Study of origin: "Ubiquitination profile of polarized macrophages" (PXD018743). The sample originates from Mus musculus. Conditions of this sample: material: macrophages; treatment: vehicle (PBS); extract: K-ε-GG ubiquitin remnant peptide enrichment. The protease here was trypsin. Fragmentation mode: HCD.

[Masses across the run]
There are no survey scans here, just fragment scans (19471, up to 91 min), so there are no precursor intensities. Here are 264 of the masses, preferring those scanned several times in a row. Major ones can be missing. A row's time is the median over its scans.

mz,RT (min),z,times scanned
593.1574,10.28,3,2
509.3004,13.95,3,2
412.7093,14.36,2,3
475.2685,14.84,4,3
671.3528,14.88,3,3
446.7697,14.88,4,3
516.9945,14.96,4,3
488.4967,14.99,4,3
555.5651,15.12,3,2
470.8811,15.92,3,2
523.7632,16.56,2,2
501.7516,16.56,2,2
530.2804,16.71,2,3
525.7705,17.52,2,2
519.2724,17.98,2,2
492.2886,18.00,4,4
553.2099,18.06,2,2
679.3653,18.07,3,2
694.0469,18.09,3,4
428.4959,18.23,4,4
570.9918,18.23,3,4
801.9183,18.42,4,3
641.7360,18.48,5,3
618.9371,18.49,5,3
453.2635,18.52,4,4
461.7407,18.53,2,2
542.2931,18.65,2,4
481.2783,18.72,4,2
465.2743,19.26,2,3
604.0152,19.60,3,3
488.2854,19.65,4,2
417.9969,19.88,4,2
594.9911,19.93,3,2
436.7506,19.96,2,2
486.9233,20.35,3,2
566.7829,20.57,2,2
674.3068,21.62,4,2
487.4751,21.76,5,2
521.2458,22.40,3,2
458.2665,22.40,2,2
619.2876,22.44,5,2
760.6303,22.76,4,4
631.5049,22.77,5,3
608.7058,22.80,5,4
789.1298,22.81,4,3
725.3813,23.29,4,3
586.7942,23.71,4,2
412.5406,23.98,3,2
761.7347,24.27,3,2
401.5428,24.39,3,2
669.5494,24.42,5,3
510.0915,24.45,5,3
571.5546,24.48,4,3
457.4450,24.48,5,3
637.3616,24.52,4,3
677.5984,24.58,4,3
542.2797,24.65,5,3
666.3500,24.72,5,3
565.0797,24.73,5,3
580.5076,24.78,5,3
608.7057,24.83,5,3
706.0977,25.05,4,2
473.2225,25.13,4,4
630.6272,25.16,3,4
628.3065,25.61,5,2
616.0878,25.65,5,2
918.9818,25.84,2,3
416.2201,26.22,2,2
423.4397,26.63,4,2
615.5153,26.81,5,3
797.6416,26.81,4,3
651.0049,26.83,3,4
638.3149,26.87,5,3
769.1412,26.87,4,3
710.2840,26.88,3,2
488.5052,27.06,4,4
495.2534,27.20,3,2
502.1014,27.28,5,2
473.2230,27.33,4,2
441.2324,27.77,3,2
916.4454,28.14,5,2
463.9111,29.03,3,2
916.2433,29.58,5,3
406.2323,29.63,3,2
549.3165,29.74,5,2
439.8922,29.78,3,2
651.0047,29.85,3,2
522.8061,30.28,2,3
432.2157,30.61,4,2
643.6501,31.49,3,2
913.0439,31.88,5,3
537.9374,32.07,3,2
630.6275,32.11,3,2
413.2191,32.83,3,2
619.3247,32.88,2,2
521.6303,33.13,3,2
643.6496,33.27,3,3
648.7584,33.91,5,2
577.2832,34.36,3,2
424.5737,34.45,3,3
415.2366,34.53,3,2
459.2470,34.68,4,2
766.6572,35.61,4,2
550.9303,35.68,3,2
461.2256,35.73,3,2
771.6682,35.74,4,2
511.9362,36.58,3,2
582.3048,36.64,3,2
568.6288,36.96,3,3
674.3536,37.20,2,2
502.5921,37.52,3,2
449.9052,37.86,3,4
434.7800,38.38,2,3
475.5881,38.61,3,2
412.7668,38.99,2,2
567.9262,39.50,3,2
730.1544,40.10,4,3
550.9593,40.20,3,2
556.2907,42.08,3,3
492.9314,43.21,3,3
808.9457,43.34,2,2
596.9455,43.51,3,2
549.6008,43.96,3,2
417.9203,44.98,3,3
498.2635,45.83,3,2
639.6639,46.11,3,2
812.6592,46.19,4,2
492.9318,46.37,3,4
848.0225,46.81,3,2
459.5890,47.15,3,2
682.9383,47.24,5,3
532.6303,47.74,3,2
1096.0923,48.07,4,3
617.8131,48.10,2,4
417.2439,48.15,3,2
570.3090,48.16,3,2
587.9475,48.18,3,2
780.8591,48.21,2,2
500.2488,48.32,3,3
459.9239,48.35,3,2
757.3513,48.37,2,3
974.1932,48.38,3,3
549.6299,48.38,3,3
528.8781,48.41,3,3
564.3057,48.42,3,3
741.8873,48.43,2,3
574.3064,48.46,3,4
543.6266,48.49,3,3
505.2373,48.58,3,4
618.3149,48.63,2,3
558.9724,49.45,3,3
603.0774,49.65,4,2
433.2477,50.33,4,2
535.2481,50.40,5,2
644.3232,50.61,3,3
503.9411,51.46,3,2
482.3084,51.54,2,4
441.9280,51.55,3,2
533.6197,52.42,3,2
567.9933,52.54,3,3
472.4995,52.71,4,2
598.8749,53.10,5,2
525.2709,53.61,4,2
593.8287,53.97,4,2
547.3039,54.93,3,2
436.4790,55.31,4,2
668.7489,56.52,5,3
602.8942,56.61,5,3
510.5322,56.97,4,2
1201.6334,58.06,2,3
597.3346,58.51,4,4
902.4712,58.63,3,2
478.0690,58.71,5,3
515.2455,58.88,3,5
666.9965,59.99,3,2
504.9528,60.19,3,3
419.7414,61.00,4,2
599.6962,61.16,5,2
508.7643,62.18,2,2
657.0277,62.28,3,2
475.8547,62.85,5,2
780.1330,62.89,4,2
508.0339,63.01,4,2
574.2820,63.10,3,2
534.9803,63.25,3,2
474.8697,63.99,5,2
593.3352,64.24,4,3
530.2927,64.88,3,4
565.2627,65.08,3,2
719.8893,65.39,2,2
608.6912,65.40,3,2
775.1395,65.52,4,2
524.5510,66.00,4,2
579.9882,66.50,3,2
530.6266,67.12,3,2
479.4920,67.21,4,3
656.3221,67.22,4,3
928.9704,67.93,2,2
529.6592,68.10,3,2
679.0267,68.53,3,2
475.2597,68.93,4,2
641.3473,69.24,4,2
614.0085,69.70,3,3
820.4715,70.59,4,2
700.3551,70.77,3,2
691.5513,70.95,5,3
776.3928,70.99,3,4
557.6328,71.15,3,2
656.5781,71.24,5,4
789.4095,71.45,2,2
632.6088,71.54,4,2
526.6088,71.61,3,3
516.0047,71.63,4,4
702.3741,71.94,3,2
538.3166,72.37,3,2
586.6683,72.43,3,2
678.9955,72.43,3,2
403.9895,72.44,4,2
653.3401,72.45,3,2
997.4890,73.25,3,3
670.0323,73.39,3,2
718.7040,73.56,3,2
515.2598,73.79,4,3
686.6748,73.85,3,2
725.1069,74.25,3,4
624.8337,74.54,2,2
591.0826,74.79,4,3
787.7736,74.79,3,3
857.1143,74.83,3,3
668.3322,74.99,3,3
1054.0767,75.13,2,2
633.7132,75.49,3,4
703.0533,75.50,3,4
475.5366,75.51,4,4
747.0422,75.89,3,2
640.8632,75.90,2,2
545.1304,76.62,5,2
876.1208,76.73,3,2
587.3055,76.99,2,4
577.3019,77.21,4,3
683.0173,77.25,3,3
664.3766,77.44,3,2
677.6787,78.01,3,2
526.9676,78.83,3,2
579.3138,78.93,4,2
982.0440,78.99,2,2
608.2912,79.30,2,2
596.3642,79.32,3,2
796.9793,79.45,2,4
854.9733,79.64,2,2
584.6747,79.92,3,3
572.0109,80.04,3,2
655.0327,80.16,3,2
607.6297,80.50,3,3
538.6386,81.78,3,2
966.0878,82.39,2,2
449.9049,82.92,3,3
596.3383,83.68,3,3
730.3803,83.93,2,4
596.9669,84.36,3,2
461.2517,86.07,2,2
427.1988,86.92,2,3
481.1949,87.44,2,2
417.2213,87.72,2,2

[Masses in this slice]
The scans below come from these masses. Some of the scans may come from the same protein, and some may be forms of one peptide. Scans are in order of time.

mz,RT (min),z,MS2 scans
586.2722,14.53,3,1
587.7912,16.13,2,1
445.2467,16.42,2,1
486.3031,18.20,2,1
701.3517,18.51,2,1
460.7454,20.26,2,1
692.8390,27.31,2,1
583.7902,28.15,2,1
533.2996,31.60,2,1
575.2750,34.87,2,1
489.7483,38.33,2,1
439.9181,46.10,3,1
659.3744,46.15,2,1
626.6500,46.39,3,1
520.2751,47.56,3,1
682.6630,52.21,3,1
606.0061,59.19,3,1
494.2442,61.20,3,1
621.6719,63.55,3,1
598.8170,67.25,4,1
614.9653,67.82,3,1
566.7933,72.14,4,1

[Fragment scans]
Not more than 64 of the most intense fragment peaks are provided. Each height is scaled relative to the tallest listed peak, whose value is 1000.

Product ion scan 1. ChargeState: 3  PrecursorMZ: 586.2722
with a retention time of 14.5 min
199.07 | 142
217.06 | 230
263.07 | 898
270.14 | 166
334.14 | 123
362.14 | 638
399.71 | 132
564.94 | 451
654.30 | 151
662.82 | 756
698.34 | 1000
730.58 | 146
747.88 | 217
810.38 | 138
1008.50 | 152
Annotated peaks: -
Possible peptides: unidentified

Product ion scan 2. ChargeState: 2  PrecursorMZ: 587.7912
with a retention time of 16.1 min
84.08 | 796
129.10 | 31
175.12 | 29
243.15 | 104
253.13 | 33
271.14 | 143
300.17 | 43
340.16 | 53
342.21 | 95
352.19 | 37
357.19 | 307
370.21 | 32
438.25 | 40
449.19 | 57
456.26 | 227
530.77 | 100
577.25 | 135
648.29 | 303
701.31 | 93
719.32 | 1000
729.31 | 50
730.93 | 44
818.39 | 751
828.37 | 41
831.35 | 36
Annotated peaks: 175.12 (y1), 449.19 (y3), 577.25 (y4), 648.29 (y5), 719.32 (y6), 818.39 (y7), 530.77 (y8++), 357.19 (b2), 456.26 (b3), 340.16 (b2-NH3), 438.25 (b3-H2O), 271.14 (internal AAQ), 342.21 (internal K[+114.0429]V), 370.21 (internal VAAQ)
Possible peptides:
* NK[+114.0429]VAAQNC[+57.0215]R 0.99

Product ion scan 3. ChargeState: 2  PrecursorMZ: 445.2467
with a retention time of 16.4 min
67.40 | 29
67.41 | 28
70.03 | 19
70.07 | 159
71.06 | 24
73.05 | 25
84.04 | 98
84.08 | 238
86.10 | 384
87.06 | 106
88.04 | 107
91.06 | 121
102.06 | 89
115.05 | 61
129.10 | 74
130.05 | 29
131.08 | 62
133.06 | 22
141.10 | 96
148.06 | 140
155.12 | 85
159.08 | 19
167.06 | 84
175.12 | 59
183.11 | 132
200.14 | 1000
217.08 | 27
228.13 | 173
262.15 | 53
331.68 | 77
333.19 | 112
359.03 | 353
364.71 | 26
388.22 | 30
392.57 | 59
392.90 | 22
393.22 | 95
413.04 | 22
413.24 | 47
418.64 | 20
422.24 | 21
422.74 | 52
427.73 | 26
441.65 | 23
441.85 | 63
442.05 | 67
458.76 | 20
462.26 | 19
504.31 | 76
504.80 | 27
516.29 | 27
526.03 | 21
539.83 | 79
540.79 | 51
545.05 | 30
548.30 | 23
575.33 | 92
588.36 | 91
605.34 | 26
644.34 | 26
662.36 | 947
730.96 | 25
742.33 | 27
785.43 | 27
Annotated peaks: 175.12 (y1), 262.15 (y2), 333.19 (y3), 575.33 (y4), 662.36 (y5), 331.68 (y5++), 388.22 (y6++), 228.13 (b2), 644.34 (y5-H2O), 87.06 (a1), 200.14 (a2), 131.08 (internal AS-CO), 159.08 (internal AS), 86.10 (Imm-L/I)
Possible peptides:
* NISK[+114.0429]ASR 0.95

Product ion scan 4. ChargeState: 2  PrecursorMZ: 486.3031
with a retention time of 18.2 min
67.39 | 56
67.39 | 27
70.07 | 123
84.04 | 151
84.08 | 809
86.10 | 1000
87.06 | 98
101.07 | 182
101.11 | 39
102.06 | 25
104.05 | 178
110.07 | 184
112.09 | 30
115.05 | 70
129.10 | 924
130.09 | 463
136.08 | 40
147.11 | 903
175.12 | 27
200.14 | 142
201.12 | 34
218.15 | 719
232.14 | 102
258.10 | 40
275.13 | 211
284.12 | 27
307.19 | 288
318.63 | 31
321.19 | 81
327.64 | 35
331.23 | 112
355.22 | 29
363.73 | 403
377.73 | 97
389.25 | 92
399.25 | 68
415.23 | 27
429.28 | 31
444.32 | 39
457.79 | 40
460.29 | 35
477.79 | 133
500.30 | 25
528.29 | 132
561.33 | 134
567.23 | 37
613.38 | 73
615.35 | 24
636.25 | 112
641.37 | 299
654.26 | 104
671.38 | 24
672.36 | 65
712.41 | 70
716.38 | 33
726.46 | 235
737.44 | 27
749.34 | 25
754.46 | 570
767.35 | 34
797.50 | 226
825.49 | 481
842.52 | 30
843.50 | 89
Annotated peaks: 147.11 (y1), 218.15 (y2), 331.23 (y3), 444.32 (y4), 528.29 (b3), 641.37 (b4), 321.19 (b4++), 754.46 (b5), 377.73 (b5++), 825.49 (b6), 129.10 (y1-H2O), 130.09 (y1-NH3), 200.14 (y2-H2O), 201.12 (y2-NH3), 737.44 (b5-NH3), 500.30 (a3), 613.38 (a4), 726.46 (a5), 797.50 (a6), 477.79 (p-NH3++), 84.04 (Imm-E-H2O), 84.08 (Imm-K-NH3), 86.10 (Imm-L/I), 101.11 (Imm-K), 102.06 (Imm-E), 112.09 (Imm-R-NH3)
Possible peptides:
* RK[+114.0429]EILAK 0.99

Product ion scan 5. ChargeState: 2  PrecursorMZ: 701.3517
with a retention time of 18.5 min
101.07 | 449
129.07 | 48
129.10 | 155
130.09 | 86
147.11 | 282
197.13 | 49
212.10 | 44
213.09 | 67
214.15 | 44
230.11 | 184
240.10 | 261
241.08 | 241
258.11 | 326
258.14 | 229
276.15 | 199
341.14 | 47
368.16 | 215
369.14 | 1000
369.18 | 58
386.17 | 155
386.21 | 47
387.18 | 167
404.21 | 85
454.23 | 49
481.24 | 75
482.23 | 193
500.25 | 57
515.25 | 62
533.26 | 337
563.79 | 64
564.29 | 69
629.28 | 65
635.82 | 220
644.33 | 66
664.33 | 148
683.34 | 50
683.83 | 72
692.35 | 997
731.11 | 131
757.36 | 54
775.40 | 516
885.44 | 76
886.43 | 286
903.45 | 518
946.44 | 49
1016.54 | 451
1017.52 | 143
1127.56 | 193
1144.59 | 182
Annotated peaks: 147.11 (y1), 276.15 (y2), 404.21 (y3), 533.26 (y4), 775.40 (y5), 903.45 (y6), 1016.54 (y7), 1144.59 (y8), 258.11 (b2), 386.17 (b3), 563.79 (b8++), 129.10 (y1-H2O), 130.09 (y1-NH3), 258.14 (y2-H2O), 386.21 (y3-H2O), 387.18 (y3-NH3), 515.25 (y4-H2O), 885.44 (y6-H2O), 886.43 (y6-NH3), 1127.56 (y8-NH3), 564.29 (y8-NH3++), 240.10 (b2-H2O), 241.08 (b2-NH3), 368.16 (b3-H2O), 369.14 (b3-NH3), 481.24 (b4-H2O), 482.23 (b4-NH3), 101.07 (a1), 230.11 (a2), 692.35 (p-H2O++), 500.25 (internal QK[+114.0429]E)
Possible peptides:
* QEQLQK[+114.0429]EQEK 0.99

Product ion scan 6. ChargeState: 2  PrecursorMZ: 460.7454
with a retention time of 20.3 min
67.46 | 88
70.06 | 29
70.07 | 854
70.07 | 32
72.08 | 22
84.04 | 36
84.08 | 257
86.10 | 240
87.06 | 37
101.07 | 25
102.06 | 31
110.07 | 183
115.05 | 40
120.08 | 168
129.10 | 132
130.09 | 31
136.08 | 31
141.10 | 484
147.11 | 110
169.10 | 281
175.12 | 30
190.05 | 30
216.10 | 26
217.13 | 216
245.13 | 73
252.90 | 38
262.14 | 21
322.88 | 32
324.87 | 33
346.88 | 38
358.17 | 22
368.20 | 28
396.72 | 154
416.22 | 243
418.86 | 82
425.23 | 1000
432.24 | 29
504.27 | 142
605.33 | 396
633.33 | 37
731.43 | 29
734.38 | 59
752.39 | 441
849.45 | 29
Annotated peaks: 147.11 (y1), 262.14 (y2), 504.27 (y3), 605.33 (y4), 752.39 (y5), 849.45 (y6), 425.23 (y6++), 169.10 (b2), 129.10 (y1-H2O), 130.09 (y1-NH3), 734.38 (y5-H2O), 416.22 (y6-H2O++), 141.10 (a2), 217.13 (internal PF-CO), 245.13 (internal PF), 358.17 (internal K[+114.0429]D), 70.07 (Imm-P), 84.08 (Imm-K-NH3), 120.08 (Imm-F)
Possible peptides:
* APFTK[+114.0429]DK 0.99

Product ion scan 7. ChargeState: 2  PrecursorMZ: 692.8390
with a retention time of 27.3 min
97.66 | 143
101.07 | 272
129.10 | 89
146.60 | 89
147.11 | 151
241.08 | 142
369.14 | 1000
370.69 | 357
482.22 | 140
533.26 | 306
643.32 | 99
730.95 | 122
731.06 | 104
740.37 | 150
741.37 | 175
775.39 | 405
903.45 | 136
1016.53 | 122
Compared with scan 5, the neutral mass is about 17.03 Da lighter. The peaks in common include scan 5's y1, y4, y5, y6 and y7. Moved by the same mass: scan 5's b2 to 241.08, b3 to 369.14.
Annotated peaks: 147.11 (y1), 533.26 (y4), 775.39 (y5), 903.45 (y6), 1016.53 (y7), 241.08 (b2), 369.14 (b3), 482.22 (b4), 129.10 (y1-H2O), 101.07 (Imm-Q)
Possible peptides:
* [-17.0265]-QEQLQK[+114.0429]EQEK 0.99

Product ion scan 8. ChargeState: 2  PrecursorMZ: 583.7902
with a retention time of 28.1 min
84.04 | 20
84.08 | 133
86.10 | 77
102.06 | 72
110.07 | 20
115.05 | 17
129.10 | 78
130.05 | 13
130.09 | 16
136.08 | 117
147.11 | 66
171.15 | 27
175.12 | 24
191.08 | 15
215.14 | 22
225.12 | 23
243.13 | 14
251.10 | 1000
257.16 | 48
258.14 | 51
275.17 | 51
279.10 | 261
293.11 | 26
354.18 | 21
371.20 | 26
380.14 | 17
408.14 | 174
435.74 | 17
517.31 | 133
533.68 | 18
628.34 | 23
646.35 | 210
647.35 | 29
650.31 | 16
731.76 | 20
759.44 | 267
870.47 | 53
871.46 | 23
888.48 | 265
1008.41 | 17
Annotated peaks: 147.11 (y1), 275.17 (y2), 517.31 (y3), 646.35 (y4), 759.44 (y5), 888.48 (y6), 279.10 (b2), 408.14 (b3), 129.10 (y1-H2O), 130.09 (y1-NH3), 257.16 (y2-H2O), 258.14 (y2-NH3), 628.34 (y4-H2O), 870.47 (y6-H2O), 435.74 (y6-H2O++), 251.10 (a2), 380.14 (a3), 215.14 (internal EL-CO), 225.12 (internal EL-H2O), 243.13 (internal EL), 293.11 (internal YE), 371.20 (internal K[+114.0429]Q), 84.04 (Imm-E-H2O), 84.08 (Imm-K-NH3), 86.10 (Imm-L/I), 102.06 (Imm-E), 136.08 (Imm-Y)
Possible peptides:
* DYELEK[+114.0429]QK 0.99

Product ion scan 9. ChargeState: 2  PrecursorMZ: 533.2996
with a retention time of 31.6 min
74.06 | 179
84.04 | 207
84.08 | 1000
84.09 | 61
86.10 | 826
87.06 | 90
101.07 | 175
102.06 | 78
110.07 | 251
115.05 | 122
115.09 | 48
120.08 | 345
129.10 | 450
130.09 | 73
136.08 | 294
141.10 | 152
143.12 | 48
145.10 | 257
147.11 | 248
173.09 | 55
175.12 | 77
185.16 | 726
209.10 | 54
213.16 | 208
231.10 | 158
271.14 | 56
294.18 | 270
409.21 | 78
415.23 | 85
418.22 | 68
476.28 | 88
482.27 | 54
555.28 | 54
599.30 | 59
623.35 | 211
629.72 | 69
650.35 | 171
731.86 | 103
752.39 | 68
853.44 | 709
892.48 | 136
Annotated peaks: 147.11 (y1), 476.28 (y3), 623.35 (y4), 752.39 (y5), 853.44 (y6), 213.16 (b2), 129.10 (y1-H2O), 130.09 (y1-NH3), 418.22 (y6-H2O++), 185.16 (a2), 231.10 (internal TE), 74.06 (Imm-T), 84.04 (Imm-E-H2O), 84.08 (Imm-K-NH3), 86.10 (Imm-L/I), 102.06 (Imm-E), 120.08 (Imm-F)
Possible peptides:
* LVTEFSK[+114.0429]K 0.99

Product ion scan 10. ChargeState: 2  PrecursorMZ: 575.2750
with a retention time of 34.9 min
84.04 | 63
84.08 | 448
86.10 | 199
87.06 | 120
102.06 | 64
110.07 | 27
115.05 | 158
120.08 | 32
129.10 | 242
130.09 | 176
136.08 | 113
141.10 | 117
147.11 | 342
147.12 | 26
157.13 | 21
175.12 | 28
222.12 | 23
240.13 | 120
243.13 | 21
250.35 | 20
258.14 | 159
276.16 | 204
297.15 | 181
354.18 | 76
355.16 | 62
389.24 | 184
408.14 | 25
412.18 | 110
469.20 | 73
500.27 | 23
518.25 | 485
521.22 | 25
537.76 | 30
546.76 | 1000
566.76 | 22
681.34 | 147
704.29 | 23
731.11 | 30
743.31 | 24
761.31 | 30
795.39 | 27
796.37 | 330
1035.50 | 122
Annotated peaks: 147.11 (y1), 276.16 (y2), 389.24 (y3), 681.34 (y5), 796.37 (y6), 354.18 (b2), 469.20 (b3), 761.31 (b5), 129.10 (y1-H2O), 130.09 (y1-NH3), 258.14 (y2-H2O), 500.27 (y4-H2O), 84.04 (a1), 566.76 (p-NH3++), 408.14 (internal DYE), 521.22 (internal DYEL), 84.08 (Imm-K-NH3), 86.10 (Imm-L/I), 102.06 (Imm-E), 136.08 (Imm-Y)
Possible peptides:
* [-17.0265]-QK[+114.0429]DYELEK 0.99

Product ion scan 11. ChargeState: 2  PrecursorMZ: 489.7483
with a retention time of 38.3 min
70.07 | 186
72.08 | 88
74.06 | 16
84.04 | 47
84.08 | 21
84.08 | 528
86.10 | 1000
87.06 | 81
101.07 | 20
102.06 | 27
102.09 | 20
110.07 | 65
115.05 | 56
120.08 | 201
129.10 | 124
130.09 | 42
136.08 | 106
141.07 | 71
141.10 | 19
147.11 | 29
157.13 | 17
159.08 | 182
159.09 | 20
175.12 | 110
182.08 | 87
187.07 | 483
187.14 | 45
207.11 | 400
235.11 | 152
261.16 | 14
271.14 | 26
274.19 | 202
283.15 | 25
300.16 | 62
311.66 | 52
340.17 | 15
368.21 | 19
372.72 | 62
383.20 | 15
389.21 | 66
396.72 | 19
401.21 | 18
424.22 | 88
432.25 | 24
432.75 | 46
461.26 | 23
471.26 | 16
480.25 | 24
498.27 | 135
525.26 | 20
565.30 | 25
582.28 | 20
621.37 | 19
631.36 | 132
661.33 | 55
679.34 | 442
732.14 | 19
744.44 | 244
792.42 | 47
Annotated peaks: 182.08 (y1), 424.22 (y2), 525.26 (y3), 582.28 (y4), 679.34 (y5), 340.17 (y5++), 792.42 (y6), 396.72 (y6++), 187.07 (b2), 300.16 (b3), 661.33 (y5-H2O), 159.08 (a2), 401.21 (internal GTK[+114.0429]), 498.27 (internal PGTK[+114.0429]), 70.07 (Imm-P), 74.06 (Imm-T), 84.04 (Imm-E-H2O), 86.10 (Imm-L/I), 102.06 (Imm-E), 136.08 (Imm-Y)
Possible peptides:
* GELPGTK[+114.0429]Y 0.99

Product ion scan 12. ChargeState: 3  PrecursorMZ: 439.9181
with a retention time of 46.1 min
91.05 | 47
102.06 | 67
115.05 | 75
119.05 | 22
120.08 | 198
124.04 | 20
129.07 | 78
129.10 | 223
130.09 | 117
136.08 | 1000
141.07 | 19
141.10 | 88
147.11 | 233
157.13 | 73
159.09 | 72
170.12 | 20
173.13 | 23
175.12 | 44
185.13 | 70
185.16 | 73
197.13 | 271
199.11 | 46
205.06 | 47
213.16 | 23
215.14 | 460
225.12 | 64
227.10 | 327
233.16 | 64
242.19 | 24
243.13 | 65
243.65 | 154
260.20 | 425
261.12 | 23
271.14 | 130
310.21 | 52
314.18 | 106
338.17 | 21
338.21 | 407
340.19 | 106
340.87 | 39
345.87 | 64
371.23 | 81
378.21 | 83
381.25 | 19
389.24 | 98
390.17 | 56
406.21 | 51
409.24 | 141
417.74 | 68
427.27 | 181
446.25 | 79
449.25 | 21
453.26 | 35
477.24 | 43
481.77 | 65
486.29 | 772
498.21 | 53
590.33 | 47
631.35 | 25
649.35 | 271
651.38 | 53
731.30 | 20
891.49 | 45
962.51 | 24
Annotated peaks: 147.11 (y1), 260.20 (y2), 389.24 (y3), 486.29 (y4), 243.65 (y4++), 649.35 (y5), 891.49 (y6), 446.25 (y6++), 481.77 (y7++), 243.13 (b2), 129.10 (y1-H2O), 130.09 (y1-NH3), 242.19 (y2-H2O), 371.23 (y3-H2O), 631.35 (y5-H2O), 225.12 (b2-H2O), 338.21 (b3-H2O), 409.24 (b4-H2O), 651.38 (b5-H2O), 102.06 (a1), 215.14 (a2), 157.13 (internal LA-CO), 185.13 (internal LA), 199.11 (internal PE-CO), 227.10 (internal PE), 261.12 (internal YP), 314.18 (internal AK[+114.0429]), 340.19 (internal PEI), 378.21 (internal K[+114.0429]Y-CO), 390.17 (internal YPE), 406.21 (internal K[+114.0429]Y), 427.27 (internal LAK[+114.0429]), 477.24 (internal AK[+114.0429]Y), 590.33 (internal LAK[+114.0429]Y), 136.08 (Imm-Y)
Possible peptides:
* EILAK[+114.0429]YPEIK 0.99

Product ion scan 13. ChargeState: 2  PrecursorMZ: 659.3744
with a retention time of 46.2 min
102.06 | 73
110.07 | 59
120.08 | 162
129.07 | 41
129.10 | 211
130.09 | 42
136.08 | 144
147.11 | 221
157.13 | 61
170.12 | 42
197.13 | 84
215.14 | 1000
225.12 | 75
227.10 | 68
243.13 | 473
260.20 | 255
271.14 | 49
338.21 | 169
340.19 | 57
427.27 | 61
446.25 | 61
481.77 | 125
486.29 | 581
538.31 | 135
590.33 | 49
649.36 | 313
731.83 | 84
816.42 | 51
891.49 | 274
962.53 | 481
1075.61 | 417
The same neutral mass as scan 12, at another charge and at about the same time. The peaks in common include that scan's b2, y1, y2, y4, y5, y6, y6++ and y7++.
Annotated peaks: 147.11 (y1), 260.20 (y2), 486.29 (y4), 649.36 (y5), 891.49 (y6), 446.25 (y6++), 962.53 (y7), 481.77 (y7++), 1075.61 (y8), 538.31 (y8++), 243.13 (b2), 129.10 (y1-H2O), 130.09 (y1-NH3), 225.12 (b2-H2O), 338.21 (b3-H2O), 102.06 (a1), 215.14 (a2), 227.10 (internal PE), 340.19 (internal PEI), 427.27 (internal LAK[+114.0429]), 136.08 (Imm-Y)
Possible peptides:
* EILAK[+114.0429]YPEIK 0.99

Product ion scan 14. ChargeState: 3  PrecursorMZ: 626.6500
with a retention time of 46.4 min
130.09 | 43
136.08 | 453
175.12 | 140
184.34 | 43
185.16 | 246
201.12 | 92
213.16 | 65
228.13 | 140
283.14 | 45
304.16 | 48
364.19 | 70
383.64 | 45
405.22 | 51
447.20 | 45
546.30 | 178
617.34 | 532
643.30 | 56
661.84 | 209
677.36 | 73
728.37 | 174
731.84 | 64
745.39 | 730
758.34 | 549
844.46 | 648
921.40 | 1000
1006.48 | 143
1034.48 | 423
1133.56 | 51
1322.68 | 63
Annotated peaks: 175.12 (y1), 304.16 (y2), 546.30 (y3), 617.34 (y4), 745.39 (y5), 844.46 (y6), 643.30 (b5), 758.34 (b6), 921.40 (b7), 1034.48 (b8), 1133.56 (b9), 728.37 (y5-NH3), 364.19 (y5-H2O++), 1006.48 (a8), 185.16 (internal IV-CO), 213.16 (internal IV), 228.13 (internal VQ), 136.08 (Imm-Y)
Possible peptides:
* EREIDDYIVQAK[+114.0429]ER 0.99

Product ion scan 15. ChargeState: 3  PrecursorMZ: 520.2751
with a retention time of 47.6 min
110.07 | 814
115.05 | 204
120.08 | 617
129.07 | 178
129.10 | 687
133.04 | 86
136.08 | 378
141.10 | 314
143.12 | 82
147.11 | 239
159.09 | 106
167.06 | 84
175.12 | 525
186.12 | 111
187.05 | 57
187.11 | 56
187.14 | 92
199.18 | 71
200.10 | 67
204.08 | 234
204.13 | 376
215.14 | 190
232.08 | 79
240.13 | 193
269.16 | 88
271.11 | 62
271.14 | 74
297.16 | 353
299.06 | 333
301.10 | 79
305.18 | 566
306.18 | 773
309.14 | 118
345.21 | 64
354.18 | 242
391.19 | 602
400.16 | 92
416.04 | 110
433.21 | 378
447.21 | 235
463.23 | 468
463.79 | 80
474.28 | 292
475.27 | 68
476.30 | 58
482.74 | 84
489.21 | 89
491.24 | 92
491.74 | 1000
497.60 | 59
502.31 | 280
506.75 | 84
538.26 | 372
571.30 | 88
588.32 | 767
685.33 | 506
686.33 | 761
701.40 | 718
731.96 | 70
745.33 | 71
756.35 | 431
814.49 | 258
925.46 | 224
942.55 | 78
Annotated peaks: 175.12 (y1), 474.28 (y3), 588.32 (y4), 701.40 (y5), 814.49 (y6), 942.55 (y7), 232.08 (b2), 489.21 (b5), 745.33 (b7), 571.30 (y4-NH3), 301.10 (b3-H2O), 400.16 (b4-H2O), 133.04 (a1), 204.08 (a2)
Possible peptides:
* C[+57.0215]ASVAQQLLNGK[+114.0429]R 0.99

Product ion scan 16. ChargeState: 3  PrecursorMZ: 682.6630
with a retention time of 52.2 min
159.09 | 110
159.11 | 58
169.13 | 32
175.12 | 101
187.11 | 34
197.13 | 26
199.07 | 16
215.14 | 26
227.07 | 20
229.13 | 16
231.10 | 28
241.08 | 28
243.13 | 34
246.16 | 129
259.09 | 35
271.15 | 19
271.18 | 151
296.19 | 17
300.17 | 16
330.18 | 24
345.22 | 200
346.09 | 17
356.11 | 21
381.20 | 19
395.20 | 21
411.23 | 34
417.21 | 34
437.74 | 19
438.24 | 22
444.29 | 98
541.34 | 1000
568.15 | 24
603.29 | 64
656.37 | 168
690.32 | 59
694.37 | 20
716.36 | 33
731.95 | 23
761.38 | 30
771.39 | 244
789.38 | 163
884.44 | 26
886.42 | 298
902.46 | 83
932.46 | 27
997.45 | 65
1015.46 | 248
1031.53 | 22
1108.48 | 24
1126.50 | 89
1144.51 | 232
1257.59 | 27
Annotated peaks: 175.12 (y1), 246.16 (y2), 345.22 (y3), 444.29 (y4), 541.34 (y5), 271.18 (y5++), 656.37 (y6), 771.39 (y7), 886.42 (y8), 1015.46 (y9), 1144.51 (y10), 1257.59 (y11), 187.11 (b2), 789.38 (b6), 395.20 (b6++), 902.46 (b7), 229.13 (y2-NH3), 997.45 (y9-H2O), 1126.50 (y10-H2O), 411.23 (b3-H2O), 159.11 (a2), 169.13 (internal PV-CO), 197.13 (internal PV), 215.14 (internal LE-CO), 231.10 (internal EE-CO), 241.08 (internal EE-H2O), 243.13 (internal LE), 259.09 (internal EE), 296.19 (internal PVV), 300.17 (internal WL), 330.18 (internal SK[+114.0429]), 346.09 (internal DDD), 417.21 (internal SK[+114.0429]S), 603.29 (internal K[+114.0429]SSW), 159.09 (Imm-W)
Possible peptides:
* VSK[+114.0429]SSWLEEDDDPVVAR 0.99

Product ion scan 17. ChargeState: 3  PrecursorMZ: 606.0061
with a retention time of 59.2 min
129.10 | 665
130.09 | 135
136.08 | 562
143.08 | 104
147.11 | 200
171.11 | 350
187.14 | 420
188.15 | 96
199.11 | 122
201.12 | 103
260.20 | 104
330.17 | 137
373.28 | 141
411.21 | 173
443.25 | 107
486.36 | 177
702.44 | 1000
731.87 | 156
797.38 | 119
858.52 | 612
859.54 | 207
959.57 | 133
Annotated peaks: 147.11 (y1), 260.20 (y2), 373.28 (y3), 187.14 (y3++), 486.36 (y4), 702.44 (y6), 858.52 (y8), 959.57 (y9), 199.11 (b2), 129.10 (y1-H2O), 130.09 (y1-NH3), 171.11 (a2), 330.17 (internal SEI), 443.25 (internal SEIL)
Possible peptides:
* TPLDK[+114.0429]STTGVSEILLK 0.99

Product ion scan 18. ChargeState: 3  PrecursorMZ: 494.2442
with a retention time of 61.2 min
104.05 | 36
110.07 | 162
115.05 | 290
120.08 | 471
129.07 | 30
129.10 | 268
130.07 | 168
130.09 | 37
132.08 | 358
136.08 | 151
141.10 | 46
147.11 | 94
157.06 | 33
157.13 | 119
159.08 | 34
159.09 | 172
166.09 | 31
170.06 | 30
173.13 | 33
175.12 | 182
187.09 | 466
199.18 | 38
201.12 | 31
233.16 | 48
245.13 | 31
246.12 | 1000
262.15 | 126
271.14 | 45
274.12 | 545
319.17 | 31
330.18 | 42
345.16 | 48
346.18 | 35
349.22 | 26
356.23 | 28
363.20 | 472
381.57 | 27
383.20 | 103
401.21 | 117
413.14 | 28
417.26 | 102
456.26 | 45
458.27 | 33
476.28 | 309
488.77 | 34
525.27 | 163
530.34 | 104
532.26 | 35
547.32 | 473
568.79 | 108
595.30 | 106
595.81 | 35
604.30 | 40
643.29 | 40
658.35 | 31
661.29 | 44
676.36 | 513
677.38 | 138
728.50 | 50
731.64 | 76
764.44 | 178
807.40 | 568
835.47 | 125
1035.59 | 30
Annotated peaks: 175.12 (y1), 262.15 (y2), 363.20 (y3), 476.28 (y4), 547.32 (y5), 676.36 (y6), 807.40 (y7), 525.27 (y8++), 568.79 (y9++), 604.30 (y10++), 274.12 (b2), 345.16 (b3), 245.13 (y2-NH3), 346.18 (y3-NH3), 458.27 (y4-H2O), 658.35 (y6-H2O), 595.30 (y10-H2O++), 246.12 (a2), 159.08 (internal AS), 330.18 (internal SK[+114.0429]), 383.20 (internal ASK[+114.0429]-H2O), 401.21 (internal ASK[+114.0429]), 104.05 (Imm-M), 159.09 (Imm-W)
Possible peptides:
* SWASK[+114.0429]MEALTSR 0.99

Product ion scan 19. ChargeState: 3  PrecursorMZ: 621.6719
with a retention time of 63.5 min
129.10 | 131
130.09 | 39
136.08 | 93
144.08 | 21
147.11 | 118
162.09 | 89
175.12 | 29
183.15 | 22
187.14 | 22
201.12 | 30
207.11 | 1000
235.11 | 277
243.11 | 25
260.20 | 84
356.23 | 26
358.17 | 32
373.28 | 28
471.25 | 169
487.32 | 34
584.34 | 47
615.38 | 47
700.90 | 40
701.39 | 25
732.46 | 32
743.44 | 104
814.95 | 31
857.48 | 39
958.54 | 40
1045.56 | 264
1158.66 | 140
Annotated peaks: 147.11 (y1), 260.20 (y2), 373.28 (y3), 187.14 (y3++), 487.32 (y4), 615.38 (y5), 743.44 (y6), 857.48 (y7), 958.54 (y8), 1045.56 (y9), 1158.66 (y10), 700.90 (y11++), 814.95 (y13++), 235.11 (b2), 129.10 (y1-H2O), 130.09 (y1-NH3), 471.25 (y8-NH3++), 207.11 (a2), 201.12 (internal LS), 243.11 (internal NQ), 358.17 (internal DK[+114.0429])
Possible peptides:
* SFLDK[+114.0429]LSTNQQNILK 0.99

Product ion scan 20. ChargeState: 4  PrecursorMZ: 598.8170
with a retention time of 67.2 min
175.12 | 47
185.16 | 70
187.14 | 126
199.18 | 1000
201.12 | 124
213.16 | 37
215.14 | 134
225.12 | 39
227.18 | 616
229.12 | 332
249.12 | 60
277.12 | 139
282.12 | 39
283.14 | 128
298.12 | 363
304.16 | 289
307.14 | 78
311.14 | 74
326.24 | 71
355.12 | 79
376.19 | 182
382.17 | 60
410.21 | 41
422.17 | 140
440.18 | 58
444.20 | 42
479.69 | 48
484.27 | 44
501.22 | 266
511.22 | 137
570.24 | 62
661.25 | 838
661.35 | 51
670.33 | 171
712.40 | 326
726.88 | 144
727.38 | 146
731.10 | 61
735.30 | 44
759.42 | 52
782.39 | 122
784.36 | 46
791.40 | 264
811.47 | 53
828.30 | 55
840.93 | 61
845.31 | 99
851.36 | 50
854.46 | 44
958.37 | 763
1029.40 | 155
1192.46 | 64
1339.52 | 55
Annotated peaks: 175.12 (y1), 304.16 (y2), 484.27 (y8++), 670.33 (y11++), 726.88 (y12++), 791.40 (y13++), 840.93 (y14++), 712.40 (b5), 811.47 (b6), 782.39 (y13-H2O++), 727.38 (y12++ isotope)
Possible peptides:
* K[+114.0429]LENIVELEQDLGHLKDER 0.90

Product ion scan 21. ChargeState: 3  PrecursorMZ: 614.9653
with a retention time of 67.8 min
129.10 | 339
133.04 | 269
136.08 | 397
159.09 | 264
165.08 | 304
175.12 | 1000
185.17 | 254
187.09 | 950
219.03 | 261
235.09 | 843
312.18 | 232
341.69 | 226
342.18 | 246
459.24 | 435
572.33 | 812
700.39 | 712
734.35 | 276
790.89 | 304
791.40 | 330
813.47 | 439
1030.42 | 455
Annotated peaks: 175.12 (y1), 312.18 (y2), 459.24 (y3), 572.33 (y4), 700.39 (y5), 813.47 (y6), 734.35 (y11++), 790.89 (y12++), 1030.42 (b8), 342.18 (y5-NH3++), 235.09 (a2), 133.04 (Imm-C(cam)), 791.40 (y12++ isotope)
Possible peptides:
* MMLDHC[+57.0215]LELQLFHR 0.99

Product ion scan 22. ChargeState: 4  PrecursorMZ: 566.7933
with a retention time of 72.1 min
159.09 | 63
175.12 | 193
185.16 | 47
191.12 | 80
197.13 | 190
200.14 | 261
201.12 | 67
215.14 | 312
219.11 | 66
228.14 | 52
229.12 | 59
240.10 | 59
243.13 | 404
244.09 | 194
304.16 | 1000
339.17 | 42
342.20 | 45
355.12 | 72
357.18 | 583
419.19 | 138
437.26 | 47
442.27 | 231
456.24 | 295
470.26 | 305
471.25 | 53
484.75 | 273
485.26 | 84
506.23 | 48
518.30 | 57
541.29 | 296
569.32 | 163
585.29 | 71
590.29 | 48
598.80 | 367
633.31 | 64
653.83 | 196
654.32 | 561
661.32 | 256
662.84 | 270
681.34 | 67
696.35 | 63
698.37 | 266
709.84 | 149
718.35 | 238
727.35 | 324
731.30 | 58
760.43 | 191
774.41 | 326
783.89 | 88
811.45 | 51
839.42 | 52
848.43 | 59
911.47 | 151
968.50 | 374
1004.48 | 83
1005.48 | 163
Compared with scan 20, this peptide measures about 128.09 Da lighter. The peaks in common include scan 20's y1 and y2. Shifted by that mass, divided by the ion's charge: scan 20's y12++ to 662.84 (y10++ here), y13++ to 727.35 (y11++ here).
Annotated peaks: 175.12 (y1), 304.16 (y2), 419.19 (y3), 661.32 (y4), 774.41 (y5), 911.47 (y6), 456.24 (y6++), 968.50 (y7), 484.75 (y7++), 541.29 (y8++), 598.80 (y9++), 662.84 (y10++), 727.35 (y11++), 783.89 (y12++), 848.43 (y13++), 243.13 (b2), 357.18 (b3), 470.26 (b4), 569.32 (b5), 698.37 (b6), 811.45 (b7), 590.29 (y9-NH3++), 653.83 (y10-H2O++), 654.32 (y10-NH3++), 718.35 (y11-H2O++), 839.42 (y13-H2O++), 339.17 (b3-H2O), 681.34 (b6-NH3), 215.14 (a2), 442.27 (a4), 200.14 (internal NI-CO), 201.12 (internal VE-CO), 228.14 (internal NI), 229.12 (internal VE), 244.09 (internal EN), 342.20 (internal IVE), 471.25 (internal LK[+114.0429]D)
Possible peptides:
* LENIVELEQDLGHLK[+114.0429]DER 0.99

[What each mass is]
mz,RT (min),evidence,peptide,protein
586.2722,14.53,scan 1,unknown,-
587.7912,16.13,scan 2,NK[+114.0429]VAAQNC[+57.0215]R,Nfe2l2 (or a close relative)
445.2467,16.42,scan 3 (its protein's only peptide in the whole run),NISK[+114.0429]ASR,S1pr1 (rests on one peptide)
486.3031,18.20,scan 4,RK[+114.0429]EILAK,Degs1 (or a close relative)
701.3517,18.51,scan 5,QEQLQK[+114.0429]EQEK,Nfe2l2
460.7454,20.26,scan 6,APFTK[+114.0429]DK,Nfe2l2
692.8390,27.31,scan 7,[-17.0265]-QEQLQK[+114.0429]EQEK,Nfe2l2
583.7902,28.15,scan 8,DYELEK[+114.0429]QK,Nfe2l2
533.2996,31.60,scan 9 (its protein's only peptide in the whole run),LVTEFSK[+114.0429]K,Nob1 (rests on one peptide)
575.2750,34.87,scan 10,[-17.0265]-QK[+114.0429]DYELEK,Nfe2l2
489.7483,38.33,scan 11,GELPGTK[+114.0429]Y,P4ha2
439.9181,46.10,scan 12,EILAK[+114.0429]YPEIK,Degs1
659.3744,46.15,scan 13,EILAK[+114.0429]YPEIK,Degs1
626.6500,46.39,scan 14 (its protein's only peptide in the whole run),EREIDDYIVQAK[+114.0429]ER,Reep3 (rests on one peptide)
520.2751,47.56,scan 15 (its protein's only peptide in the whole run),C[+57.0215]ASVAQQLLNGK[+114.0429]R,Kdm5b (rests on one peptide)
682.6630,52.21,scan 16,VSK[+114.0429]SSWLEEDDDPVVAR,P4ha2
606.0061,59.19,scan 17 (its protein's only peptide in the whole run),TPLDK[+114.0429]STTGVSEILLK,Fem1b (rests on one peptide)
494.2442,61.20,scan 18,SWASK[+114.0429]MEALTSR,P4ha2
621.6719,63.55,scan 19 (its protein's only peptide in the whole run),SFLDK[+114.0429]LSTNQQNILK,Tmem33 (rests on one peptide)
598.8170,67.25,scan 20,K[+114.0429]LENIVELEQDLGHLKDER,Nfe2l2
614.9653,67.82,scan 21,MMLDHC[+57.0215]LELQLFHR,Sptan1
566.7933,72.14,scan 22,LENIVELEQDLGHLK[+114.0429]DER,Nfe2l2

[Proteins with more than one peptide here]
- Scans 2, 5, 6, 7, 8, 10, 20 and 22: 7 peptides of Nuclear factor erythroid 2-related factor 2 (Nfe2l2, Q60795). These scans cover residues 43-52, 59-68, 431-437, 499-507 and 510-528 of its 597 residues. 1 of the peptides could also come from a close relative.
- Scans 4, 12 and 13: 2 peptides of Sphingolipid delta(4)-desaturase DES1 (Degs1, O09005). These scans cover residues 23-34 of its 323 residues. 1 of the peptides could also come from a close relative.
- Scans 11, 16 and 18: 3 peptides of Prolyl 4-hydroxylase subunit alpha-2 (P4ha2, Q60716). These scans cover residues 62-73, 155-162 and 383-399 of its 537 residues.